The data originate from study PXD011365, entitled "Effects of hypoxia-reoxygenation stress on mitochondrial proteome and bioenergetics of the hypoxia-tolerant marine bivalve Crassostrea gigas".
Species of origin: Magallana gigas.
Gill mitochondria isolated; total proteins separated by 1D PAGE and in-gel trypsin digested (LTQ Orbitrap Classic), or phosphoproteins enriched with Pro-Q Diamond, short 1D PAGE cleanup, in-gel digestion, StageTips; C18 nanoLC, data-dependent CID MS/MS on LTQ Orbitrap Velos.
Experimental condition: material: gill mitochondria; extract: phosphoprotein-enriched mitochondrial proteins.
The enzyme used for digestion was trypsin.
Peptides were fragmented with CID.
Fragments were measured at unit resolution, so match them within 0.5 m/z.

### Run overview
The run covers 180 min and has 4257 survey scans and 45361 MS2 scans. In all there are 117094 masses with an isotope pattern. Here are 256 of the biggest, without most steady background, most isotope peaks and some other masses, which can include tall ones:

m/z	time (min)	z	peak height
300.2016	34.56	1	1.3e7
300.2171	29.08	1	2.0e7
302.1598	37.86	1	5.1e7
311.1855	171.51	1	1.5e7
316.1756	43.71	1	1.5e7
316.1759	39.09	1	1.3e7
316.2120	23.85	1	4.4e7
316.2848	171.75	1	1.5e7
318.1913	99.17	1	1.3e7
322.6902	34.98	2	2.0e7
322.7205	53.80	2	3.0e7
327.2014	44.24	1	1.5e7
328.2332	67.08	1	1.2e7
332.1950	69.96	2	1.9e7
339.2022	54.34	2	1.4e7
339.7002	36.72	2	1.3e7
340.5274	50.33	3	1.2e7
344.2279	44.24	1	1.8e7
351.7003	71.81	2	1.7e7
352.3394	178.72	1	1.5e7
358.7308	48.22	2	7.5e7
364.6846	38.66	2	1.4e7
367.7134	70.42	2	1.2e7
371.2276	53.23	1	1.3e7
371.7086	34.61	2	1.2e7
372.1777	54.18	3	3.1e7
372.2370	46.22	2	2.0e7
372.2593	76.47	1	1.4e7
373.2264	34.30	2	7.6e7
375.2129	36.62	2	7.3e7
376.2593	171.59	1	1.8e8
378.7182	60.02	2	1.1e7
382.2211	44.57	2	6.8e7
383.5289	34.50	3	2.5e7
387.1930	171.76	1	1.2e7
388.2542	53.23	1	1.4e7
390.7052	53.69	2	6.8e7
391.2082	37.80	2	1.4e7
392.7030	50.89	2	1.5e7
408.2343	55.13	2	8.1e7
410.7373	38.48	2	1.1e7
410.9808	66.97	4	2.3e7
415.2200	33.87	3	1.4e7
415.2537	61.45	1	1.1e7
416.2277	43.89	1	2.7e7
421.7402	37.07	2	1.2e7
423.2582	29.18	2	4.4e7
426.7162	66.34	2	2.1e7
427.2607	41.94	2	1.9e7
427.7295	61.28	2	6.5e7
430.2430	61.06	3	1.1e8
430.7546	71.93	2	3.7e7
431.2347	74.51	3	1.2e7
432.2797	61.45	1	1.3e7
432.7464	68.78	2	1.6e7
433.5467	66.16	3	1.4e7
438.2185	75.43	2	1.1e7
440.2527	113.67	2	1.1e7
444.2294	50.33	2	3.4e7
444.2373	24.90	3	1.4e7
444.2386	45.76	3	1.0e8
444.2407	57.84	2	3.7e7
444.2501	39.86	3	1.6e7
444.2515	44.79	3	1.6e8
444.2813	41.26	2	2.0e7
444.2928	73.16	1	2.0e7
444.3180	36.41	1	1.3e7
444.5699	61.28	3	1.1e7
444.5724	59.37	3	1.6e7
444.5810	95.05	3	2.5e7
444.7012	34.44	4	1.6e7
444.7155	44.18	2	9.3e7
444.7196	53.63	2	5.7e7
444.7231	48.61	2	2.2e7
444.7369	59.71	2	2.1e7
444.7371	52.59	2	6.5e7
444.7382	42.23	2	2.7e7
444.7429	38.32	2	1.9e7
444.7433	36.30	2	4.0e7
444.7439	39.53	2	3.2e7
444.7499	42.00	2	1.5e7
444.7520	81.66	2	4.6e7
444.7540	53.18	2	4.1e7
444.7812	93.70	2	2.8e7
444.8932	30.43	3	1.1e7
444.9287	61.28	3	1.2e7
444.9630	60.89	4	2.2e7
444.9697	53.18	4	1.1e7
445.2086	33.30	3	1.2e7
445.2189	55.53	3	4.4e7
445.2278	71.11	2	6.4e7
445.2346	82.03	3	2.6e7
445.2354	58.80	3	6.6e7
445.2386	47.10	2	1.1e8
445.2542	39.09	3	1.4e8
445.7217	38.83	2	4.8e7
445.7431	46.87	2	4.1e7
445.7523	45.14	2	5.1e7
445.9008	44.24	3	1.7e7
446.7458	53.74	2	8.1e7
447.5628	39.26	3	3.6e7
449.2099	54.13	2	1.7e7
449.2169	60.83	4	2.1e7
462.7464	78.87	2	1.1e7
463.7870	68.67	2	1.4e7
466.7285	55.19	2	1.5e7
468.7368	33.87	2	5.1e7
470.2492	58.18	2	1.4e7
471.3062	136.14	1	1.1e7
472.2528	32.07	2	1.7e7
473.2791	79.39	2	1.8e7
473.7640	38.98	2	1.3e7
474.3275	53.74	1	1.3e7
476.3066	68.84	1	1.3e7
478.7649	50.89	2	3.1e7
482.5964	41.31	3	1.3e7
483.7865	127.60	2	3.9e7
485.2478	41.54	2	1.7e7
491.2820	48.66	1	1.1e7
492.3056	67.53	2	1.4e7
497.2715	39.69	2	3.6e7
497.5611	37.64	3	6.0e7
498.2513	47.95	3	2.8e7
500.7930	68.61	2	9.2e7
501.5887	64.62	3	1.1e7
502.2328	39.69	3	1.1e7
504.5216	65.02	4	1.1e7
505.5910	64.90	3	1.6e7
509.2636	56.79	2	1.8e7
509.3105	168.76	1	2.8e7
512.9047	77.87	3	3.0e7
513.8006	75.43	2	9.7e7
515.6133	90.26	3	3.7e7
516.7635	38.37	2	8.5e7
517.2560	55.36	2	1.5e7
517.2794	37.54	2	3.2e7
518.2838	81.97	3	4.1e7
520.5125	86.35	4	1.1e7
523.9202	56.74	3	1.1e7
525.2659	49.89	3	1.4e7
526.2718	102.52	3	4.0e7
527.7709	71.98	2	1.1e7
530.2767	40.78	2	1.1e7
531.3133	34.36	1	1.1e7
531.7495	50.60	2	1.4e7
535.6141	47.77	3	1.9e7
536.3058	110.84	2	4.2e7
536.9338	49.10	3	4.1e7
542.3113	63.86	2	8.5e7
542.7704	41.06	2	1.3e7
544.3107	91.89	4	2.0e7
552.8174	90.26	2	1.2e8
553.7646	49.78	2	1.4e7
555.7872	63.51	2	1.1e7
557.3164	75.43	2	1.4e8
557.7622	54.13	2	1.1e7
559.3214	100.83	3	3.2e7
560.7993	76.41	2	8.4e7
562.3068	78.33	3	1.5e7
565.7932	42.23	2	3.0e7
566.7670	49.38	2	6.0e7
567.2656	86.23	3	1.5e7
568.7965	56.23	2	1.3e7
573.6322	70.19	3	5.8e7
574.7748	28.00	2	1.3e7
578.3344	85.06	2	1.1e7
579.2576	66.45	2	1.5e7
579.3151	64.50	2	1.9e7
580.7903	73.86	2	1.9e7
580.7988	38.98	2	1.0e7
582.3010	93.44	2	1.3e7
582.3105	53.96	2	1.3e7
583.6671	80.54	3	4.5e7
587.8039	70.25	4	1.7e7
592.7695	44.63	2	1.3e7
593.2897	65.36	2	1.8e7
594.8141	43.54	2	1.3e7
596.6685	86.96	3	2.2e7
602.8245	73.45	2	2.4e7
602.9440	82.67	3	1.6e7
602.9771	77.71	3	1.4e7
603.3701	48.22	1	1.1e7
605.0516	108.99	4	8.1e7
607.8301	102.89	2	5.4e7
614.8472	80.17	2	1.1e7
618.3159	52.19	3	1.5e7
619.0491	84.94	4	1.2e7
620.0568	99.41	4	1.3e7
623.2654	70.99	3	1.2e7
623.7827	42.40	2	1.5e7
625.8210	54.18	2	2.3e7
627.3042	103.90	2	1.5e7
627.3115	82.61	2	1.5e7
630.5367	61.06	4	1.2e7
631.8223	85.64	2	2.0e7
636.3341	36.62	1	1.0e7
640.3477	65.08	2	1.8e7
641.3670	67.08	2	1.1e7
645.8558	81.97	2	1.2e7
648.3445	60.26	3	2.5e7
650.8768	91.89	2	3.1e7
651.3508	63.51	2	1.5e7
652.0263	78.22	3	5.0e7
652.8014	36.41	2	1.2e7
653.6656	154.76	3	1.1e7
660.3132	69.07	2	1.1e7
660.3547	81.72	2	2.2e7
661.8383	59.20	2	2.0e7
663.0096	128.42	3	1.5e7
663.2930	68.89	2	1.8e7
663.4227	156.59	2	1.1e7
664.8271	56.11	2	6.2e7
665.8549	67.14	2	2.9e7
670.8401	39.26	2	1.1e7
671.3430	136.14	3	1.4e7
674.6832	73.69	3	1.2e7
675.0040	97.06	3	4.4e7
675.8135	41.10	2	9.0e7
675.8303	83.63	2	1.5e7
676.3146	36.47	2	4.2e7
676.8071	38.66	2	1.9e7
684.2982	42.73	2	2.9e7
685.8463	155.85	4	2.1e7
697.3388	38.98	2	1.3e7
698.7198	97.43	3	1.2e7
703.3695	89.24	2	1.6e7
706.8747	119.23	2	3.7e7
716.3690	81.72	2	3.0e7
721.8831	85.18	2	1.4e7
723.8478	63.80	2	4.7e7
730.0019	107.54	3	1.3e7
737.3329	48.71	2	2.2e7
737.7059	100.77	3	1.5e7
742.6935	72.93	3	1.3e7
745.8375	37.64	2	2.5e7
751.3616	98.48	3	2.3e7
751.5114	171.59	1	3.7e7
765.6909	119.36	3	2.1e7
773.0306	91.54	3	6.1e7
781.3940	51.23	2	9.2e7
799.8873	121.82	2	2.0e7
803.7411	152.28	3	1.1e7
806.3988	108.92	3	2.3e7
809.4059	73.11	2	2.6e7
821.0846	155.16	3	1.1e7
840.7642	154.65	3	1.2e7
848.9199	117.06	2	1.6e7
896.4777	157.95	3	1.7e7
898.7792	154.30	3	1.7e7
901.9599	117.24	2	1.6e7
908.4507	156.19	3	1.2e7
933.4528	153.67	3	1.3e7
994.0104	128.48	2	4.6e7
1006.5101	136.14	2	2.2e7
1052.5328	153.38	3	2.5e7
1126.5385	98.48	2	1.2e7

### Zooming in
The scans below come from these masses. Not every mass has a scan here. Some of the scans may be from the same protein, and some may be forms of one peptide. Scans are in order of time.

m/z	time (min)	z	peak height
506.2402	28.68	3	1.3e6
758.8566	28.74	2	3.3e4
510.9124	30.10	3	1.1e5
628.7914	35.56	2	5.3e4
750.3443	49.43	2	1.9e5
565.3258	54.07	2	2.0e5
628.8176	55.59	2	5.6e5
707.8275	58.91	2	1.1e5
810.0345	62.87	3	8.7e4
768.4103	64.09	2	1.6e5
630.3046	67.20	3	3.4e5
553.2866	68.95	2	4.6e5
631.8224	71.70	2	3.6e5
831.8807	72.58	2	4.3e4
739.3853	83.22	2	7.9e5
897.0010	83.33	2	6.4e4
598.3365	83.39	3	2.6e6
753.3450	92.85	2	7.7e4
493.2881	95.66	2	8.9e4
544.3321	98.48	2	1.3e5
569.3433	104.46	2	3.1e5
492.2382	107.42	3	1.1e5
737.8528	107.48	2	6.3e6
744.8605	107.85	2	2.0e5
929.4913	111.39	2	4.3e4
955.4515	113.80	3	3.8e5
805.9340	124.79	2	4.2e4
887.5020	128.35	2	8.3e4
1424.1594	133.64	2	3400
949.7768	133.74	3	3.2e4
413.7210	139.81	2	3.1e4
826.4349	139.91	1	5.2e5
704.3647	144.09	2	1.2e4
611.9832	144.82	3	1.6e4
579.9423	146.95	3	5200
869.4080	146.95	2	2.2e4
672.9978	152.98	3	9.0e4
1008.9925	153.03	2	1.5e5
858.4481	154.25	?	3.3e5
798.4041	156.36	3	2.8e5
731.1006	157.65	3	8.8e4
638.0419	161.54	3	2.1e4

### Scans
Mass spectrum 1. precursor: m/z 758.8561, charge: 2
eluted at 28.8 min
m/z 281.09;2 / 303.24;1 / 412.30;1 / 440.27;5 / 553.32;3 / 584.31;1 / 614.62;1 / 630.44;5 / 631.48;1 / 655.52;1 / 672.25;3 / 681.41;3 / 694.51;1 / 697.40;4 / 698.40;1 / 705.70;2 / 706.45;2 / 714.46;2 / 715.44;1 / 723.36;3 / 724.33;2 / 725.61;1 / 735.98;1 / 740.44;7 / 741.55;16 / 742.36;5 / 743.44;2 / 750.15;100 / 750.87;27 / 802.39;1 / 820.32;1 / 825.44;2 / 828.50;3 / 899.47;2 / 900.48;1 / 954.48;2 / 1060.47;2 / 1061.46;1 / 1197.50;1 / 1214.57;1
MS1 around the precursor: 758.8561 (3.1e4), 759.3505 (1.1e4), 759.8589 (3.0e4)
Peaks accounted for: 303.24 y2 +QR, 440.27 y3 +H, 553.32 y4 +I, 681.41 y5 +Q, 828.50 y6 +F, 899.47 y7 +A, 1214.57 b10, 672.25 b6-NH3, 750.15 parent-H2O²⁺, 900.48 y7 isotope
Candidate: QC[Carbamidomethyl]NSQAFQIHQR [very strong]

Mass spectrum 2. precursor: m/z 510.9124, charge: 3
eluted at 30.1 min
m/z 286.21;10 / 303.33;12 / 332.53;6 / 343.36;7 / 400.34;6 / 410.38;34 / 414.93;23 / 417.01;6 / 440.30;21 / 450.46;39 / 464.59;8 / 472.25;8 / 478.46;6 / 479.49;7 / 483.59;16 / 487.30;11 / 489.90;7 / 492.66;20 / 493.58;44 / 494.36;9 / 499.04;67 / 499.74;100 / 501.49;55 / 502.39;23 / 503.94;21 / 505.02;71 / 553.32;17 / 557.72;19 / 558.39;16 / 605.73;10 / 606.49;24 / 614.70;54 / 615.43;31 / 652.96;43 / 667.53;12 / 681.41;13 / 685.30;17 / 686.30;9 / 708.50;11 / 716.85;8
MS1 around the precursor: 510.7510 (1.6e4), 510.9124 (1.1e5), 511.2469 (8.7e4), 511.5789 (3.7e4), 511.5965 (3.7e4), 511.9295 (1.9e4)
Relative to scan 1, the neutral mass is about 14.02 Da heavier. Recurring here: scan 1's y3, y4 and y5.
Peaks accounted for: 440.30 y3 +HQR, 553.32 y4 +I, 681.41 y5 +Q, 414.93 y6²⁺ +F, 450.46 y7²⁺ +A, 557.72 y9²⁺ +SQ, 410.38 y10³⁺ +N, 489.90 b8²⁺, 487.30 b4-NH3, 685.30 b6-H2O, 286.21 y2-NH3 or b2-NH3, 303.33 y2 or b2, 614.70 b10²⁺ or y10²⁺, 505.02 parent-H2O³⁺, 686.30 b6-H2O isotope
Candidate: QC[Propionamide]NSQAFQIHQR [moderate]

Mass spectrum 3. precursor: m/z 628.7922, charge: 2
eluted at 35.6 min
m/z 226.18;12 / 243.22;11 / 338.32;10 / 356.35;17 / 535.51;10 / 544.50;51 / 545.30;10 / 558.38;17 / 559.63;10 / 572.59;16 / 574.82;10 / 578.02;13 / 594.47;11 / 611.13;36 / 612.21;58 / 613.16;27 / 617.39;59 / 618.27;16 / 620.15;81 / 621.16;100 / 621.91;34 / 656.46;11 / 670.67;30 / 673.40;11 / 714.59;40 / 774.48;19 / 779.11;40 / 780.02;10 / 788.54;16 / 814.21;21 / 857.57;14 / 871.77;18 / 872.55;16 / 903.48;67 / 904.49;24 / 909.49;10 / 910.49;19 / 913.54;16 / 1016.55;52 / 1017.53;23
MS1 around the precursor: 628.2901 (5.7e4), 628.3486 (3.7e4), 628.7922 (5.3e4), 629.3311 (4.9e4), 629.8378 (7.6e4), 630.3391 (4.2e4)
Peaks accounted for: no ion series assigned
Candidate: unknown

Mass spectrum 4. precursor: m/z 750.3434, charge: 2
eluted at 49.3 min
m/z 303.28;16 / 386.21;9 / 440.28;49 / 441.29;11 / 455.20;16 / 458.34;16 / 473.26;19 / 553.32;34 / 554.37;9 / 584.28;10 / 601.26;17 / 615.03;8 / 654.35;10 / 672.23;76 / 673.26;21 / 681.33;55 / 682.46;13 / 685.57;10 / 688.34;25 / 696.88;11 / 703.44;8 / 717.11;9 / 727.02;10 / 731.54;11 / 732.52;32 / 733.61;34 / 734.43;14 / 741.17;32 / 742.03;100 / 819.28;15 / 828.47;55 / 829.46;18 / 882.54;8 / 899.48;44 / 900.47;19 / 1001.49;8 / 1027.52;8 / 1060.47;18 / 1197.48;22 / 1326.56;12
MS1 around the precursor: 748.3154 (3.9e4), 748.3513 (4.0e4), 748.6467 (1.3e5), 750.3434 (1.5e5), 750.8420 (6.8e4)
Compared with scan 1, the neutral mass is about 17.03 Da lighter. Recurring here: scan 1's y2, y3, y4, y5, y6 and y7. Moved by the same mass: that scan's b10 to 1197.48.
Peaks accounted for: 303.28 y2 +QR, 440.28 y3 +H, 553.32 y4 +I, 681.33 y5 +Q, 828.47 y6 +F, 899.48 y7 +A, 1027.52 y8 +Q, 615.03 y10²⁺ +NS, 386.21 b3 +[Gln->pyro-Glu]-QC[Carbamidomethyl]N, 473.26 b4 +S, 601.26 b5 +Q, 672.23 b6 +A, 819.28 b7 +F, 1060.47 b9 +QI, 1197.48 b10 +H, 882.54 y7-NH3, 455.20 b4-H2O, 584.28 b5-NH3, 741.17 parent-H2O²⁺, 441.29 y3 isotope, 554.37 y4 isotope, 673.26 b6 isotope, 682.46 y5 isotope, 829.46 y6 isotope, 900.47 y7 isotope
Candidate: [Gln->pyro-Glu]-QC[Carbamidomethyl]NSQAFQIHQR [very strong]

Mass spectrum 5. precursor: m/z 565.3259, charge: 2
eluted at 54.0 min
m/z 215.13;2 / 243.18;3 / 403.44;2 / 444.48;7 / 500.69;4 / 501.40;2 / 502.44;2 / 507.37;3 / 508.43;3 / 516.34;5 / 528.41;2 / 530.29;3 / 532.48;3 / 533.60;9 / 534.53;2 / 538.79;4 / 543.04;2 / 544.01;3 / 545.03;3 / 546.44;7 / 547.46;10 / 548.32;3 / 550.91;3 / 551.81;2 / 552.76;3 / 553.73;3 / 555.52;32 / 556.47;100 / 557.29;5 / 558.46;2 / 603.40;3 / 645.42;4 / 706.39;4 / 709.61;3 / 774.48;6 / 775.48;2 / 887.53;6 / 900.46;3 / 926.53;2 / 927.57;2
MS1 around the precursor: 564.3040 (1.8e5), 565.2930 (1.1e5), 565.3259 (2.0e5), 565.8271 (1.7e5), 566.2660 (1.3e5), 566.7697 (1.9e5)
Peaks accounted for: 403.44 y3 +KQK, 516.34 y4 +I, 645.42 y5 +E, 774.48 y6 +E, 887.53 y7 +L, 243.18 b2 +EL, 215.13 a2, 556.47 parent-H2O²⁺, 775.48 y6 isotope
Candidate: ELLEEIKQK [very strong]

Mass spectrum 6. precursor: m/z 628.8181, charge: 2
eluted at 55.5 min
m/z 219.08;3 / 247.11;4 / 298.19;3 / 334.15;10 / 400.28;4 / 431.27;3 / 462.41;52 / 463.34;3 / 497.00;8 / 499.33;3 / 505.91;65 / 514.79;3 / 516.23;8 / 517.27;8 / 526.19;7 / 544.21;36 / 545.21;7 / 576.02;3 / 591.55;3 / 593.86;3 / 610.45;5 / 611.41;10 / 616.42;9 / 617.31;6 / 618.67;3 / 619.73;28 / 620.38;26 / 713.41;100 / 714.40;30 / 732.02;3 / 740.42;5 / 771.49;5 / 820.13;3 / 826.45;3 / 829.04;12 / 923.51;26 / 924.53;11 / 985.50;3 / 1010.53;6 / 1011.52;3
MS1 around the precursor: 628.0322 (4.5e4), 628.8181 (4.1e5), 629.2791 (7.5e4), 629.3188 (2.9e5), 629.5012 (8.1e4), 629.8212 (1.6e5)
Peaks accounted for: 517.27 y4, 616.42 y5 +V, 713.41 y6 +P, 923.51 y8 +PI, 462.41 y8²⁺, 1010.53 y9 +S, 505.91 y9²⁺, 247.11 b2 +DM, 334.15 b3 +S, 431.27 b4 +P, 544.21 b5 +I, 740.42 b7 +PV, 499.33 y4-H2O, 497.00 y9-H2O²⁺, 526.19 b5-H2O, 219.08 a2, 516.23 a5, 619.73 parent-H2O²⁺, 545.21 b5 isotope, 714.40 y6 isotope, 924.53 y8 isotope, 1011.52 y9 isotope
Candidate: DMSPIPVNQQK [very strong]

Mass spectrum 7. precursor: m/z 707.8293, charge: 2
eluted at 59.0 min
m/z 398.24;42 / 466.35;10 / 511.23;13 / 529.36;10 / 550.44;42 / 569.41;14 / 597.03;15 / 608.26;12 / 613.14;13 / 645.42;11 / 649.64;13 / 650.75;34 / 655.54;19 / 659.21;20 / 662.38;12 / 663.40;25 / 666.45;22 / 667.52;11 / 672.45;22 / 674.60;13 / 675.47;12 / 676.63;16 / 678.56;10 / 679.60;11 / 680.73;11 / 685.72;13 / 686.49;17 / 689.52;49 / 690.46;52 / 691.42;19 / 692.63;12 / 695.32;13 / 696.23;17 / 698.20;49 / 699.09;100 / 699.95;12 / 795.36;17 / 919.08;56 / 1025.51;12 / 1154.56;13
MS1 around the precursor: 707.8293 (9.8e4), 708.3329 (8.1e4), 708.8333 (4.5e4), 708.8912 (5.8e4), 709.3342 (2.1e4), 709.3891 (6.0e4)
Peaks accounted for: 666.45 y5, 795.36 y6 +E, 398.24 y6²⁺, 1025.51 y8 +TE, 1154.56 y9 or b9, 699.09 parent-H2O²⁺, 667.52 y5 isotope
Candidate: LFETEEYQNNK [strong]

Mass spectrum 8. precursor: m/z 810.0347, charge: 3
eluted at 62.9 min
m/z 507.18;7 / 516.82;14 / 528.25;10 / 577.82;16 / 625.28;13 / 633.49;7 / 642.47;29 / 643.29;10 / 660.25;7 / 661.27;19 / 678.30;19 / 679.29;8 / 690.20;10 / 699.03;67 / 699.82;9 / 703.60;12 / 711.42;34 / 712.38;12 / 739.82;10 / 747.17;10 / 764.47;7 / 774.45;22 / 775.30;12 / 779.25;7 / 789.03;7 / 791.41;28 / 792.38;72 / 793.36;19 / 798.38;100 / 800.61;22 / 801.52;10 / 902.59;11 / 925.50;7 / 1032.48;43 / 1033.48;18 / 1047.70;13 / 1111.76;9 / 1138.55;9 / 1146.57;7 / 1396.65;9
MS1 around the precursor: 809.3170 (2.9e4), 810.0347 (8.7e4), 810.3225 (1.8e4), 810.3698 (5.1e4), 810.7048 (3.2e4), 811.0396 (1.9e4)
Peaks accounted for: 1032.48 y9, 516.82 y9²⁺, 902.59 y16²⁺, 625.28 b6, 779.25 b8 +PG, 528.25 b10²⁺ +EM[Oxidation], 577.82 b11²⁺ +V, 642.47 b12²⁺ +E, 1396.65 b13 +I, 699.03 b13²⁺, 747.17 b14²⁺ +P, 925.50 b17²⁺ +LNE, 1047.70 b19²⁺ +DE, 1111.76 b20²⁺ +K, 678.30 y12-H2O²⁺, 633.49 b12-H2O²⁺, 1033.48 y9 isotope
Candidate: SSHQANPGEM[Oxidation]VEIPLNEDEKST [strong]

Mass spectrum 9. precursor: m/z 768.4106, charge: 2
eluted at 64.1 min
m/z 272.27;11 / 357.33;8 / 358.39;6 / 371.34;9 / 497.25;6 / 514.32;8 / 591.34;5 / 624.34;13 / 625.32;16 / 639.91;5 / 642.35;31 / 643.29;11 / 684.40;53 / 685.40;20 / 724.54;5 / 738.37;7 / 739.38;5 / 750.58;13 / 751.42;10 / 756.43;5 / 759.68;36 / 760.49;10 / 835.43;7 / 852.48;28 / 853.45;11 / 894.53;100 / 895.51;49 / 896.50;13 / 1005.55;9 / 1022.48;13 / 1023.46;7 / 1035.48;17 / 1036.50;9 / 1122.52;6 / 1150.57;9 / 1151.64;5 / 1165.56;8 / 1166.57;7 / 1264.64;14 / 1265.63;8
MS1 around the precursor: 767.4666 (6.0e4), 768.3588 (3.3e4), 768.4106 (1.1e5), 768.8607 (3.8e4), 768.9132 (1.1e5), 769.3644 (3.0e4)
Peaks accounted for: 272.27 y2 +PR, 371.34 y3 +V, 684.40 y6 +PTD, 894.53 y8 +PL, 1022.48 y9 +Q, 1150.57 y10 +Q, 639.91 y11²⁺ +Q, 514.32 b5, 642.35 b6 +Q, 739.38 b7 +P, 852.48 b8 +L, 1165.56 b11 +PTD, 1264.64 b12 +V, 1005.55 y9-NH3, 497.25 b5-NH3, 624.34 b6-H2O, 625.32 b6-NH3, 835.43 b8-NH3, 759.68 parent-H2O²⁺, 643.29 b6 isotope, 685.40 y6 isotope, 853.45 b8 isotope, 895.51 y8 isotope, 1023.46 y9 isotope, 1151.64 y10 isotope, 1166.57 b11 isotope, 1265.63 b12 isotope
Candidate: SGLQQQPLPTDVPR [very strong]

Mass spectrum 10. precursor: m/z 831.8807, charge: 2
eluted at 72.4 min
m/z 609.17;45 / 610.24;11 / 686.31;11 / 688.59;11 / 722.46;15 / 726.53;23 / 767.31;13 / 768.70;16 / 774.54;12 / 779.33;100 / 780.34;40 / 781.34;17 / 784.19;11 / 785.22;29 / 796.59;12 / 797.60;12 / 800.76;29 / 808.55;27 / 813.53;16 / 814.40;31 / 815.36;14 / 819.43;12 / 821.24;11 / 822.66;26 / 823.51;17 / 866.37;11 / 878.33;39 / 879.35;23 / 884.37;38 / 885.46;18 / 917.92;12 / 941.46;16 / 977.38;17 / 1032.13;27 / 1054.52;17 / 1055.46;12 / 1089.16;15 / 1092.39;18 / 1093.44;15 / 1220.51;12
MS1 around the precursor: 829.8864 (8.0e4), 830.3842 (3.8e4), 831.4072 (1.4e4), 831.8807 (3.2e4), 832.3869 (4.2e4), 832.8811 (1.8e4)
Peaks accounted for: 609.17 y4, 779.33 y6 +GL, 878.33 y7 +V, 977.38 y8 +V, 1092.39 y9 +D, 1220.51 y11 +GA, 686.31 b7, 785.22 b8 +V, 884.37 b9 +V, 941.46 b10 +G, 1054.52 b11 +L, 767.31 b8-H2O, 866.37 b9-H2O, 610.24 y4 isotope, 780.34 y6 isotope, 879.35 y7 isotope, 885.46 b9 isotope, 1055.46 b11 isotope, 1093.44 y9 isotope
Candidate: LEEAGADVVGLNC[Carbamidomethyl]C[Carbamidomethyl]R [very strong]

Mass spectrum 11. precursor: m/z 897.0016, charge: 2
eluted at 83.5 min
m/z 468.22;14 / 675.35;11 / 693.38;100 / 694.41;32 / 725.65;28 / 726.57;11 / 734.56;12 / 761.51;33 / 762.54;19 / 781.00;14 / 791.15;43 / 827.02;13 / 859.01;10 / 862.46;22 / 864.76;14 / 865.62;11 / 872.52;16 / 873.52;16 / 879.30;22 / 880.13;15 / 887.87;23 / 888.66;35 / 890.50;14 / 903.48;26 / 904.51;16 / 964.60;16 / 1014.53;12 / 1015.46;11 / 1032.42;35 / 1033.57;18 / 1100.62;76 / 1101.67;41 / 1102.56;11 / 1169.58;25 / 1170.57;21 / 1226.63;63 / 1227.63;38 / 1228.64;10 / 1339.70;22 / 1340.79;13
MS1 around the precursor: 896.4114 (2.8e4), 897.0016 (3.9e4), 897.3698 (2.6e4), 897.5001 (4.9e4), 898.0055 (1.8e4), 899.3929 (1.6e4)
Peaks accounted for: 468.22 y4, 693.38 y6 +PQ, 903.48 y8 +PL, 1032.42 y9 +E, 1169.58 y10 +H, 1226.63 y11 +G, 1339.70 y12 +L, 734.56 y13²⁺ +Q, 791.15 y14²⁺ +I, 761.51 b7, 890.50 b8 +E, 1100.62 b10 +PL, 675.35 y6-H2O, 1014.53 y9-H2O, 872.52 b8-H2O, 873.52 b8-NH3, 862.46 a8, 887.87 parent-H2O²⁺, 694.41 y6 isotope, 762.54 b7 isotope, 904.51 y8 isotope, 1033.57 y9 isotope, 1101.67 b10 isotope, 1170.57 y10 isotope, 1227.63 y11 isotope, 1340.79 y12 isotope
Candidate: VLIQLGHEPLPQYSAK [very strong]

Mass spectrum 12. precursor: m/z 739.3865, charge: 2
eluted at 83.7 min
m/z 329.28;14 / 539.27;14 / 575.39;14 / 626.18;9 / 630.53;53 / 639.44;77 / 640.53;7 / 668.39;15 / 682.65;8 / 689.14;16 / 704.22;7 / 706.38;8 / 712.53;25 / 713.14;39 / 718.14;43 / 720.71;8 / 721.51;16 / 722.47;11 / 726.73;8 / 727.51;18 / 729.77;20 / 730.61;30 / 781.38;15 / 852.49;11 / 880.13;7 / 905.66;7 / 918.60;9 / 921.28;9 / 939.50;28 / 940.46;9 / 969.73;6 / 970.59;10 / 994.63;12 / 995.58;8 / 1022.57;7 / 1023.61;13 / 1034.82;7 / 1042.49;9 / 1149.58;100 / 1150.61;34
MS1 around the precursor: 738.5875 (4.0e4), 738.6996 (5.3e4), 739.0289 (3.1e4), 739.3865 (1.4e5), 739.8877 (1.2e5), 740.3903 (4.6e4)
Peaks accounted for: 668.39 y5, 781.38 y6 +L, 852.49 y7 +A, 1149.58 y10 +PIS, 575.39 y10²⁺, 639.44 y11²⁺ +Q, 689.14 y12²⁺ +V, 329.28 b3 +TVQ, 630.53 y11-H2O²⁺, 539.27 y4 or b5, 939.50 y8 or b9, 730.61 parent-H2O²⁺, 1150.61 y10 isotope
Candidate: TVQPISALENSYR [very strong]

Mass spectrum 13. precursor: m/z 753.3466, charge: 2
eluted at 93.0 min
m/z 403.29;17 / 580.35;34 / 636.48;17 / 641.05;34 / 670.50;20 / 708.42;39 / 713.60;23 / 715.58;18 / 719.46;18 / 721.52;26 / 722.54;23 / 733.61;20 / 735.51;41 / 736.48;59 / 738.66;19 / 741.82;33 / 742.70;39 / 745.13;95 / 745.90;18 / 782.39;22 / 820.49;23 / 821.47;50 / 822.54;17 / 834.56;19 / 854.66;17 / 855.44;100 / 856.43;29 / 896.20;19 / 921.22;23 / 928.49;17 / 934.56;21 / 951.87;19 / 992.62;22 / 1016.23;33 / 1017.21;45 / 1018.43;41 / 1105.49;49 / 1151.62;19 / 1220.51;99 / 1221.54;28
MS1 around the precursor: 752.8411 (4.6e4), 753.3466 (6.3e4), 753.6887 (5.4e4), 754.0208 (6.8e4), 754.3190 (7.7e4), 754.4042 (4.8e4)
Peaks accounted for: no ion series assigned
Candidate: no confident match

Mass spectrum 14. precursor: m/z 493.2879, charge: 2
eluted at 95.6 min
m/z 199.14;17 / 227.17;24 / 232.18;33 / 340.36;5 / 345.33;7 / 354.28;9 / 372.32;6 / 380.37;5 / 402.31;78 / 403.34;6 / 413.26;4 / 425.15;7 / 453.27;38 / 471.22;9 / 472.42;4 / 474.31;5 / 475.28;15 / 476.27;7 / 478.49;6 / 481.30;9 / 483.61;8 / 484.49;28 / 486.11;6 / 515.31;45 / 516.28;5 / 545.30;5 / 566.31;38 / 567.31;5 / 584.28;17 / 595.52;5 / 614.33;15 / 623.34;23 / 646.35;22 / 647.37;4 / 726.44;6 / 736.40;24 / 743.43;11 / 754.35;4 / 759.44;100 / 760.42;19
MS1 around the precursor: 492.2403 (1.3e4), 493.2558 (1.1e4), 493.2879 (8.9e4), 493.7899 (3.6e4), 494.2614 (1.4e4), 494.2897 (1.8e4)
Peaks accounted for: 232.18 y2 +GR, 345.33 y3 +L, 402.31 y4 +G, 515.31 y5 +L, 614.33 y6 +V, 743.43 y7 +E, 471.22 b4, 584.28 b5 +L, 754.35 b7 +GL, 354.28 b3-H2O, 453.27 b4-H2O, 566.31 b5-H2O, 623.34 b6-H2O, 736.40 b7-H2O, 484.49 parent-H2O²⁺, 403.34 y4 isotope, 516.28 y5 isotope
Candidate: ELEVLGLGR [very strong]

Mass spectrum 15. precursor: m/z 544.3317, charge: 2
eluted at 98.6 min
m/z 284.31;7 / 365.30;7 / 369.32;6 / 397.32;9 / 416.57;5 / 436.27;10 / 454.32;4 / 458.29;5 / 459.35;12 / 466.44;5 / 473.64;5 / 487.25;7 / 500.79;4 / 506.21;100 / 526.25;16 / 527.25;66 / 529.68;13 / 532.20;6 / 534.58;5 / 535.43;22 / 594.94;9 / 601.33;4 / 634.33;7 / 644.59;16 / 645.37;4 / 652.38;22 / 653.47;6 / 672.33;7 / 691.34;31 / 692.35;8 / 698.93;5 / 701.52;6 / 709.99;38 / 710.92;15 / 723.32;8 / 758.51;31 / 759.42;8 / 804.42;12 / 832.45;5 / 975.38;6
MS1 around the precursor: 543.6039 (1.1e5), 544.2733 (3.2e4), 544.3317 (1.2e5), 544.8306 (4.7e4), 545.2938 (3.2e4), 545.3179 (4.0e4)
Peaks accounted for: 487.25 y5, 634.33 y6 +F, 691.34 y7 +G, 804.42 y8 +I, 459.35 y9²⁺ +L, 284.31 b3 +VAL, 397.32 b4 +I, 454.32 b5 +G, 601.33 b6 +F, 436.27 b5-H2O, 369.32 a4, 535.43 parent-H2O²⁺, 692.35 y7 isotope
Candidate: VALIGFPSVGK [moderate]

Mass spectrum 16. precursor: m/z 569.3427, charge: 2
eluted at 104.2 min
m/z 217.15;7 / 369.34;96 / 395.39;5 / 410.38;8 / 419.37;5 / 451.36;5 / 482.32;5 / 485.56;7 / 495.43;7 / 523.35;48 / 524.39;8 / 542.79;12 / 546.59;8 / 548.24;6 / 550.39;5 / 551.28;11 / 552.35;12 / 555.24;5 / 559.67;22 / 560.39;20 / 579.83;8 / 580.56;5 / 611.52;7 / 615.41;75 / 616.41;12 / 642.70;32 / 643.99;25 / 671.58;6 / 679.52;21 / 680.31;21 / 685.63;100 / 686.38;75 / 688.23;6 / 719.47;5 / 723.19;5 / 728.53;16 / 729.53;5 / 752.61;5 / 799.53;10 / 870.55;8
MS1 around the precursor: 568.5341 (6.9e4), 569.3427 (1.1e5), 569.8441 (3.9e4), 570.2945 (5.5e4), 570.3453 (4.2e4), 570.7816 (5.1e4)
Peaks accounted for: 419.37 y3 +PFR, 615.41 y5 +PV, 728.53 y6 +L, 799.53 y7 +A, 870.55 y8 +A, 410.38 b5, 523.35 b6 +L, 719.47 b8 +PV, 495.43 a6, 560.39 parent-H2O²⁺, 524.39 b6 isotope, 616.41 y5 isotope, 729.53 y6 isotope
Candidate: GPIAALPVPFR [very strong]

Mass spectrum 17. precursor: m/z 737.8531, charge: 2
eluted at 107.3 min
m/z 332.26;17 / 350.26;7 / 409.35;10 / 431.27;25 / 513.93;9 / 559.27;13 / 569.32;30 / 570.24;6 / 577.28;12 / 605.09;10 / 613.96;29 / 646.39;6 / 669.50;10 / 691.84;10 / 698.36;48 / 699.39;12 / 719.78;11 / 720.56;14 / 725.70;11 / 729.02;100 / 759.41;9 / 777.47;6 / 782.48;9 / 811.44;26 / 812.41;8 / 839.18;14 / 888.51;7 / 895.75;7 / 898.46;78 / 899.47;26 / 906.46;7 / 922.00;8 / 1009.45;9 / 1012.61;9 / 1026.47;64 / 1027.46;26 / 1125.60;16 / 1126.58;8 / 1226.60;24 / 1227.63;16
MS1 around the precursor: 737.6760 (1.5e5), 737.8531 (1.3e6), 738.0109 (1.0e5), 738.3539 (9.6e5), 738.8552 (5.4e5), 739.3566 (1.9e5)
Peaks accounted for: 409.35 y3 +SFR, 569.32 y4 +C[Carbamidomethyl], 698.36 y5 +E, 811.44 y6 +L, 898.46 y7 +S, 1026.47 y8 +Q, 513.93 y8²⁺, 1125.60 y9 +V, 1226.60 y10 +T, 613.96 y10²⁺, 350.26 b3 +TFT, 577.28 b5 +VQ, 777.47 b7 +SL, 906.46 b8 +E, 1009.45 y8-NH3, 332.26 b3-H2O, 431.27 b4-H2O, 559.27 b5-H2O, 646.39 b6-H2O, 759.41 b7-H2O, 888.51 b8-H2O, 729.02 parent-H2O²⁺, 570.24 y4 isotope, 699.39 y5 isotope, 812.41 y6 isotope, 899.47 y7 isotope, 1027.46 y8 isotope, 1126.58 y9 isotope, 1227.63 y10 isotope
Candidate: TFTVQSLEC[Carbamidomethyl]SFR [very strong]

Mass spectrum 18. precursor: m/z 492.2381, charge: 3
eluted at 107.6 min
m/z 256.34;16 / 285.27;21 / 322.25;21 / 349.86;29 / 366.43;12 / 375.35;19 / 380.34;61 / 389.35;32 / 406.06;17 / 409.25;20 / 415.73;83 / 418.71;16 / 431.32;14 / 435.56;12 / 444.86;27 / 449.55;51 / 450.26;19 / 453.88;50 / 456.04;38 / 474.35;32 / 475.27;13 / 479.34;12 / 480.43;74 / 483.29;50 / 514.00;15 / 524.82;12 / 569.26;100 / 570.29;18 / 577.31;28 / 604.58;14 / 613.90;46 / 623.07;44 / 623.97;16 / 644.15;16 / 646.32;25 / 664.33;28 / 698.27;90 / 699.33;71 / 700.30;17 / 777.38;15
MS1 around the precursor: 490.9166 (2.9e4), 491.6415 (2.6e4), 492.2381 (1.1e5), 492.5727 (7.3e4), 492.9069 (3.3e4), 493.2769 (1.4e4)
The same neutral mass as scan 17, at another charge and at about the same time. The peaks in common include scan 17's b5, b7, y3, y4, y5, y8²⁺ and y10²⁺.
Peaks accounted for: 322.25 y2 +FR, 409.25 y3 +S, 569.26 y4 +C[Carbamidomethyl], 285.27 y4²⁺, 698.27 y5 +E, 349.86 y5²⁺, 406.06 y6²⁺ +L, 449.55 y7²⁺ +S, 514.00 y8²⁺ +Q, 613.90 y10²⁺ +TV, 577.31 b5, 664.33 b6 +S, 777.38 b7 +L, 389.35 b7²⁺, 453.88 b8²⁺ +E, 431.32 b4-H2O, 646.32 b6-H2O, 380.34 b7-H2O²⁺, 444.86 b8-H2O²⁺, 524.82 b9-H2O²⁺, 570.29 y4 isotope
Candidate: TFTVQSLEC[Carbamidomethyl]SFR [very strong]

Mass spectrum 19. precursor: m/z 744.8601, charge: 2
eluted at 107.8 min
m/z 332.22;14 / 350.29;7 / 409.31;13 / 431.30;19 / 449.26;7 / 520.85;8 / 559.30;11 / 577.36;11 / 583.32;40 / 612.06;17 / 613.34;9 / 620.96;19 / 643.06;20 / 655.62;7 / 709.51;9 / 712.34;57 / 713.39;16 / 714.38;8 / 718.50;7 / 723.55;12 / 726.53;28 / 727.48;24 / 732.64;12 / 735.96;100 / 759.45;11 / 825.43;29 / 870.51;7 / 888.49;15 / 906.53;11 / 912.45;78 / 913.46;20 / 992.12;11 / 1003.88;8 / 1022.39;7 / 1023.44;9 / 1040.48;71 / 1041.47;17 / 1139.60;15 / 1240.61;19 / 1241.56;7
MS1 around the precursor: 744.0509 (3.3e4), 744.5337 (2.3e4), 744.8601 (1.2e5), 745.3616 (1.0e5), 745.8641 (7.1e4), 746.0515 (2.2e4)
Against scan 18, the neutral mass is about 14.01 Da heavier. The peaks in common include that scan's b5 and y3. Moved by the same mass, divided by the ion's charge: that scan's y4 to 583.32, y5 to 712.34, y8²⁺ to 520.85, y10²⁺ to 620.96.
Peaks accounted for: 409.31 y3 +SFR, 583.32 y4 +C[Propionamide], 712.34 y5 +E, 825.43 y6 +L, 912.45 y7 +S, 1040.48 y8 +Q, 520.85 y8²⁺, 1139.60 y9 +V, 1240.61 y10 +T, 620.96 y10²⁺, 350.29 b3 +TFT, 449.26 b4 +V, 577.36 b5 +Q, 906.53 b8 +SLE, 1022.39 y8-H2O, 1023.44 y8-NH3, 612.06 y10-H2O²⁺, 332.22 b3-H2O, 431.30 b4-H2O, 559.30 b5-H2O, 759.45 b7-H2O, 888.49 b8-H2O, 735.96 parent-H2O²⁺, 713.39 y5 isotope, 913.46 y7 isotope, 1041.47 y8 isotope, 1241.56 y10 isotope
Candidate: TFTVQSLEC[Propionamide]SFR [strong]

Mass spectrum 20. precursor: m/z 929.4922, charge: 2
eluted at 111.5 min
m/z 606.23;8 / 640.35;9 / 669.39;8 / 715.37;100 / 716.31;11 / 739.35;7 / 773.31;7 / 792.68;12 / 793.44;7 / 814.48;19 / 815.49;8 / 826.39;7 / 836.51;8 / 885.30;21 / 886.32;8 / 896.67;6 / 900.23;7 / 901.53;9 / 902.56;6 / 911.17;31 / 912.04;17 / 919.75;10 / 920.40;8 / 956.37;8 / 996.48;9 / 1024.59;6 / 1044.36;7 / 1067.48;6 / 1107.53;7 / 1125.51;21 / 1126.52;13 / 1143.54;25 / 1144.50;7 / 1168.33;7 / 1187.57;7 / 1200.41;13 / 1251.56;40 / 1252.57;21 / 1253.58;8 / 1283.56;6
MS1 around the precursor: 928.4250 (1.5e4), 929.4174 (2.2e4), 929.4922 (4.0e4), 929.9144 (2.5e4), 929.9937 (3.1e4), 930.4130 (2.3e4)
Peaks accounted for: 715.37 y6, 814.48 y7 +V, 885.30 y8 +A, 1044.36 b10, 1143.54 b11 +V, 956.37 b9-NH3, 1125.51 b11-H2O, 920.40 parent-H2O²⁺, 716.31 y6 isotope, 815.49 y7 isotope, 886.32 y8 isotope, 1144.50 b11 isotope
Candidate: LTTLAMNDLAVPIDQSR [weak]

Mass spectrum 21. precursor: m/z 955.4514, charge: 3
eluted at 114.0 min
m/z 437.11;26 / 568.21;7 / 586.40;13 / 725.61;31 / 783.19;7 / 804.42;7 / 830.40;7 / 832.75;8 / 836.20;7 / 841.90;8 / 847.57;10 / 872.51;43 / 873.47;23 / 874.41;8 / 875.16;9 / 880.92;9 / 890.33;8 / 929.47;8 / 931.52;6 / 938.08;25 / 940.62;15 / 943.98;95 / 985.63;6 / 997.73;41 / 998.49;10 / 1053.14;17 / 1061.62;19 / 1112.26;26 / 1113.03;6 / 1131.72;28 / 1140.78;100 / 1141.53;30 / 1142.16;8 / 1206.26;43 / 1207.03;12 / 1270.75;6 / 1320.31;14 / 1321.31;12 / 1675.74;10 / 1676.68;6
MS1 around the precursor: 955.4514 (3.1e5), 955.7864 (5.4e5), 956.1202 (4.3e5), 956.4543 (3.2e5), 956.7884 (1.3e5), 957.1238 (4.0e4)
Peaks accounted for: 872.51 y7, 586.40 y9²⁺ +WI, 725.61 y11²⁺ +YD, 783.19 y12²⁺ +D, 832.75 y13²⁺ +V, 890.33 y14²⁺ +D, 997.73 y16²⁺ +NT, 1061.62 y17²⁺ +Q, 1112.26 y18²⁺ +T, 1140.78 y19²⁺ +G, 1206.26 y20²⁺ +M, 804.42 y20³⁺, 1270.75 y21²⁺ +E, 1320.31 y22²⁺ +V, 1131.72 y19-H2O²⁺, 568.21 b5-NH3, 1675.74 b15-H2O, 437.11 b4-NH3 or y7²⁺, 847.57 b15²⁺ or y21³⁺, 940.62 y15²⁺ or b16²⁺, 873.47 y7 isotope
Candidate: QPVEMGTQNTDVDYDWIPKETLER [very strong]

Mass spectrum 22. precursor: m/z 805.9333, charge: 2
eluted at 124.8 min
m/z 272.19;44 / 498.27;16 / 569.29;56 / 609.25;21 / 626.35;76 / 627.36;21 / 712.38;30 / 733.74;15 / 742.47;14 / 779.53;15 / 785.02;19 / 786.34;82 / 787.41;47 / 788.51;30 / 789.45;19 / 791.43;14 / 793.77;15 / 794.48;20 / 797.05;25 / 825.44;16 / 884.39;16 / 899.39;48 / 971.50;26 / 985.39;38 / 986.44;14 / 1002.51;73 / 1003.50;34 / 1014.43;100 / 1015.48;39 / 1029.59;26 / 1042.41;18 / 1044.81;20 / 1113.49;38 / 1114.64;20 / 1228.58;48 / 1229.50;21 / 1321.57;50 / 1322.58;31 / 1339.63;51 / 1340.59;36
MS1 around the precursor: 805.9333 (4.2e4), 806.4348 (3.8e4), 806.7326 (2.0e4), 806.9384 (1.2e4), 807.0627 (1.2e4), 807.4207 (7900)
Peaks accounted for: 272.19 y2 +PR, 569.29 y5 +PSI, 626.35 y6 +G, 786.34 y7 +C[Carbamidomethyl], 899.39 y8 +L, 1014.43 y9 +D, 1113.49 y10 +V, 1228.58 y11 +D, 498.27 b5, 712.38 b7 +VD, 825.44 b8 +L, 985.39 b9 +C[Carbamidomethyl], 1042.41 b10 +G, 1339.63 b13 +PSI, 609.25 y6-NH3, 797.05 parent-H2O²⁺, 627.36 y6 isotope, 787.41 y7 isotope, 986.44 b9 isotope, 1015.48 y9 isotope, 1114.64 y10 isotope, 1229.50 y11 isotope, 1340.59 b13 isotope
Candidate: VGLLDVDLC[Carbamidomethyl]GPSIPR [very strong]

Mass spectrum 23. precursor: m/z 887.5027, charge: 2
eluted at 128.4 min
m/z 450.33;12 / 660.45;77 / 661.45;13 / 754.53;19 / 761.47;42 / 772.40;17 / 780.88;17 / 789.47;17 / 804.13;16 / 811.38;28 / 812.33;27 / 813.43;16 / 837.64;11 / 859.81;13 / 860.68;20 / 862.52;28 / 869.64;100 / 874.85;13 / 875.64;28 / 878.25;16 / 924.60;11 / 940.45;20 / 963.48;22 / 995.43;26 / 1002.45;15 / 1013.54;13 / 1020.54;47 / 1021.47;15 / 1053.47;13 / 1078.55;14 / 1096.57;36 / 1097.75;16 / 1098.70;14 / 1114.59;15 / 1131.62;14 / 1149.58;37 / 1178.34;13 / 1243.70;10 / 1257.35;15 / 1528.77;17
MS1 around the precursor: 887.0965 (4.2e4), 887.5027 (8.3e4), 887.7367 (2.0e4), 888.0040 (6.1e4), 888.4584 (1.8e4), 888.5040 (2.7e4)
Peaks accounted for: 450.33 y4, 660.45 y6 +PI, 761.47 y7 +T, 862.52 y8 +T, 963.48 y9 +T, 1020.54 y10 +G, 1149.58 y11 +E, 754.53 b7, 811.38 b8 +G, 1013.54 b10 +TT, 1114.59 b11 +T, 1528.77 b15, 1002.45 y10-H2O, 1131.62 y11-H2O, 995.43 b10-H2O, 1096.57 b11-H2O, 661.45 y6 isotope, 1021.47 y10 isotope, 1097.75 b11-H2O isotope
Candidate: ALIVDIEGTTTPIGFVK [very strong]

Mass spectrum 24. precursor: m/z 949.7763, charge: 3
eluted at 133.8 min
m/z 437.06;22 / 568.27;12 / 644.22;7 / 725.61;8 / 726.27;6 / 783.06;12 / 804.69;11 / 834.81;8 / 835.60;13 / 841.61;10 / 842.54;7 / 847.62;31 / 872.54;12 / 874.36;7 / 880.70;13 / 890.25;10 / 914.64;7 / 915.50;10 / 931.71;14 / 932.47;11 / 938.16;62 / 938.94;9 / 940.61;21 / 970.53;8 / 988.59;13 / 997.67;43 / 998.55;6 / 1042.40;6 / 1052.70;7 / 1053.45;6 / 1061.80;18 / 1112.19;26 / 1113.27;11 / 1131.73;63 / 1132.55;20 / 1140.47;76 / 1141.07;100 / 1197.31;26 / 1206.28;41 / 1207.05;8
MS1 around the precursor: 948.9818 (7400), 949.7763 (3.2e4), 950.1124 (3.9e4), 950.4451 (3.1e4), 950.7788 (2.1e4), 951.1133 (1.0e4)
Against scan 21, the neutral mass is about 17.03 Da lighter. The peaks in common include that scan's y12²⁺, y14²⁺, y16²⁺, y17²⁺, y18²⁺, y19²⁺, y20²⁺ and y20³⁺.
Peaks accounted for: 872.54 y7, 644.22 y10²⁺ +DWI, 725.61 y11²⁺ +Y, 783.06 y12²⁺ +D, 890.25 y14²⁺ +DV, 940.61 y15²⁺ +T, 997.67 y16²⁺ +N, 1061.80 y17²⁺ +Q, 1112.19 y18²⁺ +T, 1140.47 y19²⁺ +G, 1206.28 y20²⁺ +M, 804.69 y20³⁺, 847.62 y21³⁺ +E, 880.70 y22³⁺ +V, 568.27 b5, 726.27 b7 +GT, 1052.70 y17-H2O²⁺, 1131.73 y19-H2O²⁺, 1197.31 y20-H2O²⁺, 437.06 b4 or y7²⁺, 931.71 y15-H2O²⁺ or b16²⁺, 988.59 b17²⁺ or y16-H2O²⁺
Candidate: [Gln->pyro-Glu]-QPVEMGTQNTDVDYDWIPKETLER [strong]

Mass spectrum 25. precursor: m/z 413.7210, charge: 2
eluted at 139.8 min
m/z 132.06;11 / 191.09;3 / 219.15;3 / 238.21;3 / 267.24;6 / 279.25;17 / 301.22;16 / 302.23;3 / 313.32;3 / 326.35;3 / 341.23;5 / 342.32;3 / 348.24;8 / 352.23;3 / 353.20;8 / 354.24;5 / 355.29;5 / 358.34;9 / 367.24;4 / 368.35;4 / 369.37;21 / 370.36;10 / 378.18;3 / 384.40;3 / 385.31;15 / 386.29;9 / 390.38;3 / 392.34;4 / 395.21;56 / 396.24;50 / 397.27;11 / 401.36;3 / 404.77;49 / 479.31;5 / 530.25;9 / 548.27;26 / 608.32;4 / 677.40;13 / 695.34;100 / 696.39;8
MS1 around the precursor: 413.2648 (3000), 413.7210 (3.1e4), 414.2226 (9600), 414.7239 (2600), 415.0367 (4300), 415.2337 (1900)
Peaks accounted for: 132.06 y1 +I, 279.25 y2 +F, 392.34 y3 +L, 479.31 y4 +S, 608.32 y5 +E, 219.15 b2 +AF, 348.24 b3 +E, 548.27 b5 +SL, 695.34 b6 +F, 530.25 b5-H2O, 677.40 b6-H2O, 191.09 a2, 404.77 parent-H2O²⁺, 696.39 b6 isotope
Candidate: AFESLFI [strong]

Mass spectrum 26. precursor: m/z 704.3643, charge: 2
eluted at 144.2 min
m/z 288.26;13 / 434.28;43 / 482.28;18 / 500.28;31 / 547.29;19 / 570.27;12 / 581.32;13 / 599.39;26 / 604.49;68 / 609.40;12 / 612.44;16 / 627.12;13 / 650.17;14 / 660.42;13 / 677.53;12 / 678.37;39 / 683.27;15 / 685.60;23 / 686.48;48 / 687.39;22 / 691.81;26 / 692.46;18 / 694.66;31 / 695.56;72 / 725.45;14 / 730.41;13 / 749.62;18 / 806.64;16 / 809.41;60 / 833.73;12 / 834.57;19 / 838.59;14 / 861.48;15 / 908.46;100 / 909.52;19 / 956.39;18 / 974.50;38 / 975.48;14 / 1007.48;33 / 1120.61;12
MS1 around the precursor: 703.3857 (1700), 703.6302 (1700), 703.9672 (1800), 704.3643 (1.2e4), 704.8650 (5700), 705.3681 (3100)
Peaks accounted for: 434.28 y4, 547.29 y5 +L, 678.37 y6 +M, 809.41 y7 +M, 908.46 y8 +V, 1007.48 y9 +V, 1120.61 y10 +L, 288.26 b3 +TAD, 500.28 b5 +LV, 599.39 b6 +V, 730.41 b7 +M, 861.48 b8 +M, 974.50 b9 +L, 660.42 y6-H2O, 482.28 b5-H2O, 581.32 b6-H2O, 695.56 parent-H2O²⁺, 909.52 y8 isotope, 975.48 b9 isotope
Candidate: TADLVVMMLDATK [very strong]

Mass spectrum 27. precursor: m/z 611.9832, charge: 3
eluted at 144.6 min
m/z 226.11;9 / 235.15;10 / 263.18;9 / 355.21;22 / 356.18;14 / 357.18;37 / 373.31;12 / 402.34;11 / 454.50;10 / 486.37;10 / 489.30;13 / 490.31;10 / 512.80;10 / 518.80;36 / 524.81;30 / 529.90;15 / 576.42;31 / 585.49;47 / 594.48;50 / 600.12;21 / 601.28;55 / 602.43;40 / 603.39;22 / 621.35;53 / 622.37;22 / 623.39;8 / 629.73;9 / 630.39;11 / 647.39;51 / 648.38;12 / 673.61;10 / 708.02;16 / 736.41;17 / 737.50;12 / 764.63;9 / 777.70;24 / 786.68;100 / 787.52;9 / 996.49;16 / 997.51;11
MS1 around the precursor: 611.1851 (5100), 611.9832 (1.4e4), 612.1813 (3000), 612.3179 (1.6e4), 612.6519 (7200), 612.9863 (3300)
Peaks accounted for: 402.34 y3 +INR, 489.30 y4 +S, 576.42 y5 +S, 647.39 y6 +A, 786.68 y16²⁺, 263.18 b2 +DF, 594.48 b12²⁺, 629.73 b13²⁺ +A, 673.61 b14²⁺ +S, 585.49 b12-H2O²⁺, 708.02 b15-H2O²⁺, 764.63 b16-H2O²⁺, 235.15 a2, 648.38 y6 isotope
Candidate: DFPIGGTIADTVASSINR [strong]

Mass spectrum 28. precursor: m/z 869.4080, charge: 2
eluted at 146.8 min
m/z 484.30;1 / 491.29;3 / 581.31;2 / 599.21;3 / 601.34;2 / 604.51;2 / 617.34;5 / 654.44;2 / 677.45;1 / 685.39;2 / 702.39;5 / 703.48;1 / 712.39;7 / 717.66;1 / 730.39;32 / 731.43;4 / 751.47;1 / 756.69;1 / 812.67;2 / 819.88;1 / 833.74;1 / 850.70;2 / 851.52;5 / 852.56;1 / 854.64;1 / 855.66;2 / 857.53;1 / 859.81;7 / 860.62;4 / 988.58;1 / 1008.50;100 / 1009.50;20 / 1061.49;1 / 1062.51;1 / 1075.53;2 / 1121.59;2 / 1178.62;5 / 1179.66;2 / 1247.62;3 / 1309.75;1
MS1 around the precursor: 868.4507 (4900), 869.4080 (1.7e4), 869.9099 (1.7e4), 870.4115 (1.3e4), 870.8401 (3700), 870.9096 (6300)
Peaks accounted for: 491.29 y5, 751.47 y7 +FL, 1008.50 y9 +PC[Carbamidomethyl], 1121.59 y10 +I, 1178.62 y11 +G, 617.34 b6, 730.39 b7 +I, 1247.62 b11, 599.21 b6-H2O, 712.39 b7-H2O, 702.39 a7, 731.43 b7 isotope, 1009.50 y9 isotope, 1179.66 y11 isotope
Candidate: ALEDMGIPC[Carbamidomethyl]FLGGMAR [very strong]

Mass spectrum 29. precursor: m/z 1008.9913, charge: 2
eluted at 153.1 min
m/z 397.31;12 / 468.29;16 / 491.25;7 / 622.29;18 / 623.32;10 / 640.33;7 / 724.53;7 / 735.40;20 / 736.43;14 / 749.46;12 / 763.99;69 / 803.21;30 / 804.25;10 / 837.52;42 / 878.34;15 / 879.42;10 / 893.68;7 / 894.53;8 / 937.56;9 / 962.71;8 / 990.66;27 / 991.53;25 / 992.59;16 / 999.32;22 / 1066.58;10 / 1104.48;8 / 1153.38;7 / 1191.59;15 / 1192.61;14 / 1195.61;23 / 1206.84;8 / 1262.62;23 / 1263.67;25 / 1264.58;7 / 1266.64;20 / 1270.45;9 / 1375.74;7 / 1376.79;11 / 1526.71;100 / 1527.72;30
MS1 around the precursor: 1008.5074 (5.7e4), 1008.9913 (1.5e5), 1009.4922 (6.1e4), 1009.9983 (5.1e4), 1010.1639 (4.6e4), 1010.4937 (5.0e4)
Peaks accounted for: 724.53 y6, 937.56 y8 +NV, 1066.58 y9 +E, 1195.61 y10 +E, 1266.64 y11 +A, 1526.71 y13 +PY, 763.99 y13²⁺, 837.52 y14²⁺ +F, 491.25 b4, 1527.72 y13 isotope
Candidate: ETLFPYAEENVESFLTK [very strong]

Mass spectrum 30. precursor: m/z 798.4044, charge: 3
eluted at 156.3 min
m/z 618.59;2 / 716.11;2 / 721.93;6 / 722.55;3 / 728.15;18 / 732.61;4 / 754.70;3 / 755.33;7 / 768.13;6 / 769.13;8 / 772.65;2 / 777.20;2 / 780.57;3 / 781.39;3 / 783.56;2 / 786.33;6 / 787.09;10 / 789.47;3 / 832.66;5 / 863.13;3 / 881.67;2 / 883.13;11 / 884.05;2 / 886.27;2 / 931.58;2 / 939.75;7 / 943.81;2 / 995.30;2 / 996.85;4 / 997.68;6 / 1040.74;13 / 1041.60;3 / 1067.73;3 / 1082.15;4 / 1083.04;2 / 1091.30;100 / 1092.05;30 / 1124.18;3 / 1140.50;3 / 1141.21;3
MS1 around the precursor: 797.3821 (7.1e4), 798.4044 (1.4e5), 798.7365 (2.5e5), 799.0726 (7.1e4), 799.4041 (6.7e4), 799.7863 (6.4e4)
Peaks accounted for: 732.61 y12²⁺, 768.13 y13²⁺ +A, 883.13 y15²⁺ +TE, 1040.74 y18²⁺ +SDL, 1091.30 y19²⁺ +T, 728.15 b14-H2O²⁺ or y19³⁺
Candidate: IVTSDLTEAIDNISHFEGYLR [very strong]

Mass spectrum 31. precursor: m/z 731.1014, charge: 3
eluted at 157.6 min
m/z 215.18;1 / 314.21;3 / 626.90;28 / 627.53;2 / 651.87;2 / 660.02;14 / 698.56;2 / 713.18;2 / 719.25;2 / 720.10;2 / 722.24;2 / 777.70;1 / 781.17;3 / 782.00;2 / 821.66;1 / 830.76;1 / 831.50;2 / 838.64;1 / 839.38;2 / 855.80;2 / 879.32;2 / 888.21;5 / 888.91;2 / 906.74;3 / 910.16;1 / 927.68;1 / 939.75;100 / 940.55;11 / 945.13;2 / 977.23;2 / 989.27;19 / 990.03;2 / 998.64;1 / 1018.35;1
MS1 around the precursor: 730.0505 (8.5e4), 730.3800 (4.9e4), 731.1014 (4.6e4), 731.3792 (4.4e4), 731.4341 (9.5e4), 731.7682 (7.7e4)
Peaks accounted for: 939.75 y19²⁺, 626.90 y19³⁺, 989.27 y20²⁺ +V, 660.02 y20³⁺, 314.21 b3 +TLV
Candidate: TLVPAGVSAVIITALHPLGYAK [weak]

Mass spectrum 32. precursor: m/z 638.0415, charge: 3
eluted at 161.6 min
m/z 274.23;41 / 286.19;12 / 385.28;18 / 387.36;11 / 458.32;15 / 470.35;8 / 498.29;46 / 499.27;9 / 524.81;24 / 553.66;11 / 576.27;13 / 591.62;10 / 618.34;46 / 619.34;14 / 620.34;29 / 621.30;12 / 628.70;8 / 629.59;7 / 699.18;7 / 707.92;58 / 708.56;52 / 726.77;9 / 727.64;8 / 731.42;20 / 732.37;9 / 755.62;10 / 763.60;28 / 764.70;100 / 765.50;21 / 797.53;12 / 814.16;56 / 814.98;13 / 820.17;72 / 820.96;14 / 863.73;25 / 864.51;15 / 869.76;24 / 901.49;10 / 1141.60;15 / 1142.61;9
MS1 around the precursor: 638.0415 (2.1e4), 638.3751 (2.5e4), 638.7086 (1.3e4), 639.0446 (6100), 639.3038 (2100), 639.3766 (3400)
Peaks accounted for: no ion series assigned
Candidate: unidentified

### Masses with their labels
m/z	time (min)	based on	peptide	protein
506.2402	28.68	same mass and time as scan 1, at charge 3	QC[Carbamidomethyl]NSQAFQIHQR	Carbohydrate kinase domain-containing protein (K1RM86)
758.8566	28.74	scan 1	QC[Carbamidomethyl]NSQAFQIHQR	Carbohydrate kinase domain-containing protein (K1RM86)
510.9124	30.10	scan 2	QC[Propionamide]NSQAFQIHQR (uncertain)	Carbohydrate kinase domain-containing protein (K1RM86), if the peptide is right
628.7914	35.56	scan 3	unassigned	-
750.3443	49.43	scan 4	[Gln->pyro-Glu]-QC[Carbamidomethyl]NSQAFQIHQR	Carbohydrate kinase domain-containing protein (K1RM86)
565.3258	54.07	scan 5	ELLEEIKQK	UspA domain-containing protein (A0A8W8MXG7)
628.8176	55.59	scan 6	DMSPIPVNQQK	2-hydroxyacyl-CoA lyase 2 (K1QG61)
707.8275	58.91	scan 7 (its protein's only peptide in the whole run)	LFETEEYQNNK	Acetyl-CoA carboxylase (A0A8W8JKJ7) (rests on one peptide)
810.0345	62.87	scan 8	SSHQANPGEM[Oxidation]VEIPLNEDEKST	Uncharacterized protein (K1P7Q3)
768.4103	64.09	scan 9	SGLQQQPLPTDVPR	Cytochrome c oxidase assembly protein COX15-like protein (A0A8W8IMK4)
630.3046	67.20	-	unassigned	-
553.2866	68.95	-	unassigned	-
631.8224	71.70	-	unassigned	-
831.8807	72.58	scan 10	LEEAGADVVGLNC[Carbamidomethyl]C[Carbamidomethyl]R	Hcy-binding domain-containing protein (A0A8W8LQ87)
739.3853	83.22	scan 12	TVQPISALENSYR	Uncharacterized protein (A0A8W8ML63)
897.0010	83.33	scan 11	VLIQLGHEPLPQYSAK	Mitochondrial carrier-like protein 2 (A0A8W8J9K7)
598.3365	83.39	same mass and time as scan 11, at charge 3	VLIQLGHEPLPQYSAK	Mitochondrial carrier-like protein 2 (A0A8W8J9K7)
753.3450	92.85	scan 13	unassigned	-
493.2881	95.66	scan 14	ELEVLGLGR	Toll-like receptor 1 (E7D8A8)
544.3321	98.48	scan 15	VALIGFPSVGK (uncertain)	GATOR complex protein NPRL3 (K1Q0G7), if the peptide is right
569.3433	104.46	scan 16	GPIAALPVPFR	Hcy-binding domain-containing protein (A0A8W8LQ87)
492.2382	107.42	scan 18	TFTVQSLEC[Carbamidomethyl]SFR	Translocon-associated protein subunit alpha (A0A8W8JT40)
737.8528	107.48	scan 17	TFTVQSLEC[Carbamidomethyl]SFR	Translocon-associated protein subunit alpha (A0A8W8JT40)
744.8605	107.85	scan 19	TFTVQSLEC[Propionamide]SFR	Translocon-associated protein subunit alpha (A0A8W8JT40)
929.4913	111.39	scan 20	LTTLAMNDLAVPIDQSR (uncertain)	Toll-like receptor 1 (E7D8A8), if the peptide is right
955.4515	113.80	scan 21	QPVEMGTQNTDVDYDWIPKETLER	Translocon-associated protein subunit alpha (A0A8W8JT40)
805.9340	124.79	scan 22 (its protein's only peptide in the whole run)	VGLLDVDLC[Carbamidomethyl]GPSIPR	Cytosolic Fe-S cluster assembly factor NUBP2 homolog (K1R9S5) (rests on one peptide)
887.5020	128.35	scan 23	ALIVDIEGTTTPIGFVK	Enolase-phosphatase E1 (K1PQI4)
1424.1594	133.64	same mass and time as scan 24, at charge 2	[Gln->pyro-Glu]-QPVEMGTQNTDVDYDWIPKETLER	Translocon-associated protein subunit alpha (A0A8W8JT40)
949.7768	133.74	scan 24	[Gln->pyro-Glu]-QPVEMGTQNTDVDYDWIPKETLER	Translocon-associated protein subunit alpha (A0A8W8JT40)
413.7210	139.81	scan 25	AFESLFI	Carbohydrate kinase domain-containing protein (K1RM86)
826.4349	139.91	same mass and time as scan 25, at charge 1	AFESLFI	Carbohydrate kinase domain-containing protein (K1RM86)
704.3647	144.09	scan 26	TADLVVMMLDATK	GATOR complex protein NPRL3 (K1Q0G7)
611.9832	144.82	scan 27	DFPIGGTIADTVASSINR	Toll-like receptor 1 (E7D8A8)
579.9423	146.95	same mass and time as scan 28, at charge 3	ALEDMGIPC[Carbamidomethyl]FLGGMAR	2-hydroxyacyl-CoA lyase 2 (K1QG61)
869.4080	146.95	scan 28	ALEDMGIPC[Carbamidomethyl]FLGGMAR	2-hydroxyacyl-CoA lyase 2 (K1QG61)
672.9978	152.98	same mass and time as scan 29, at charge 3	ETLFPYAEENVESFLTK	Enolase-phosphatase E1 (K1PQI4)
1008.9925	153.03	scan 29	ETLFPYAEENVESFLTK	Enolase-phosphatase E1 (K1PQI4)
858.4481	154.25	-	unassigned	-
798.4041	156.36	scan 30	IVTSDLTEAIDNISHFEGYLR	CABIT domain-containing protein (A0A8W8KLW0)
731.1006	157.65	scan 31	TLVPAGVSAVIITALHPLGYAK (uncertain)	Mitochondrial carrier-like protein 2 (A0A8W8J9K7), if the peptide is right
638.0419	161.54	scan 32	unassigned	-

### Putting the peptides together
- Scans 1, 4 and 25: 2 peptides of Carbohydrate kinase domain-containing protein (CGI_10016816, K1RM86, Magallana gigas). These scans cover residues 60-71 and 85-91 of its 91 residues. Scan 2 may belong here too.
- Scans 6 and 28: 2 peptides of 2-hydroxyacyl-CoA lyase 2 (CGI_10016018, K1QG61, Magallana gigas). These scans cover residues 258-268 and 308-323 of its 638 residues.
- Scans 10 and 16: 2 peptides of Hcy-binding domain-containing protein (A0A8W8LQ87, Magallana gigas). These scans cover residues 231-245 and 263-273 of its 376 residues.
- Scans 14 and 27: 2 peptides of Toll-like receptor 1 (E7D8A8, Magallana gigas). These scans cover residues 264-272 and 1012-1029 of its 1179 residues. Scan 20 may belong here too.
- Scans 17, 18, 19, 21 and 24: 2 peptides of Translocon-associated protein subunit alpha (A0A8W8JT40, Magallana gigas). These scans cover residues 119-130 and 250-273 of its 301 residues.
- Scans 23 and 29: 2 peptides of Enolase-phosphatase E1 (CGI_10004564, K1PQI4, Magallana gigas). These scans cover residues 22-55 of its 310 residues.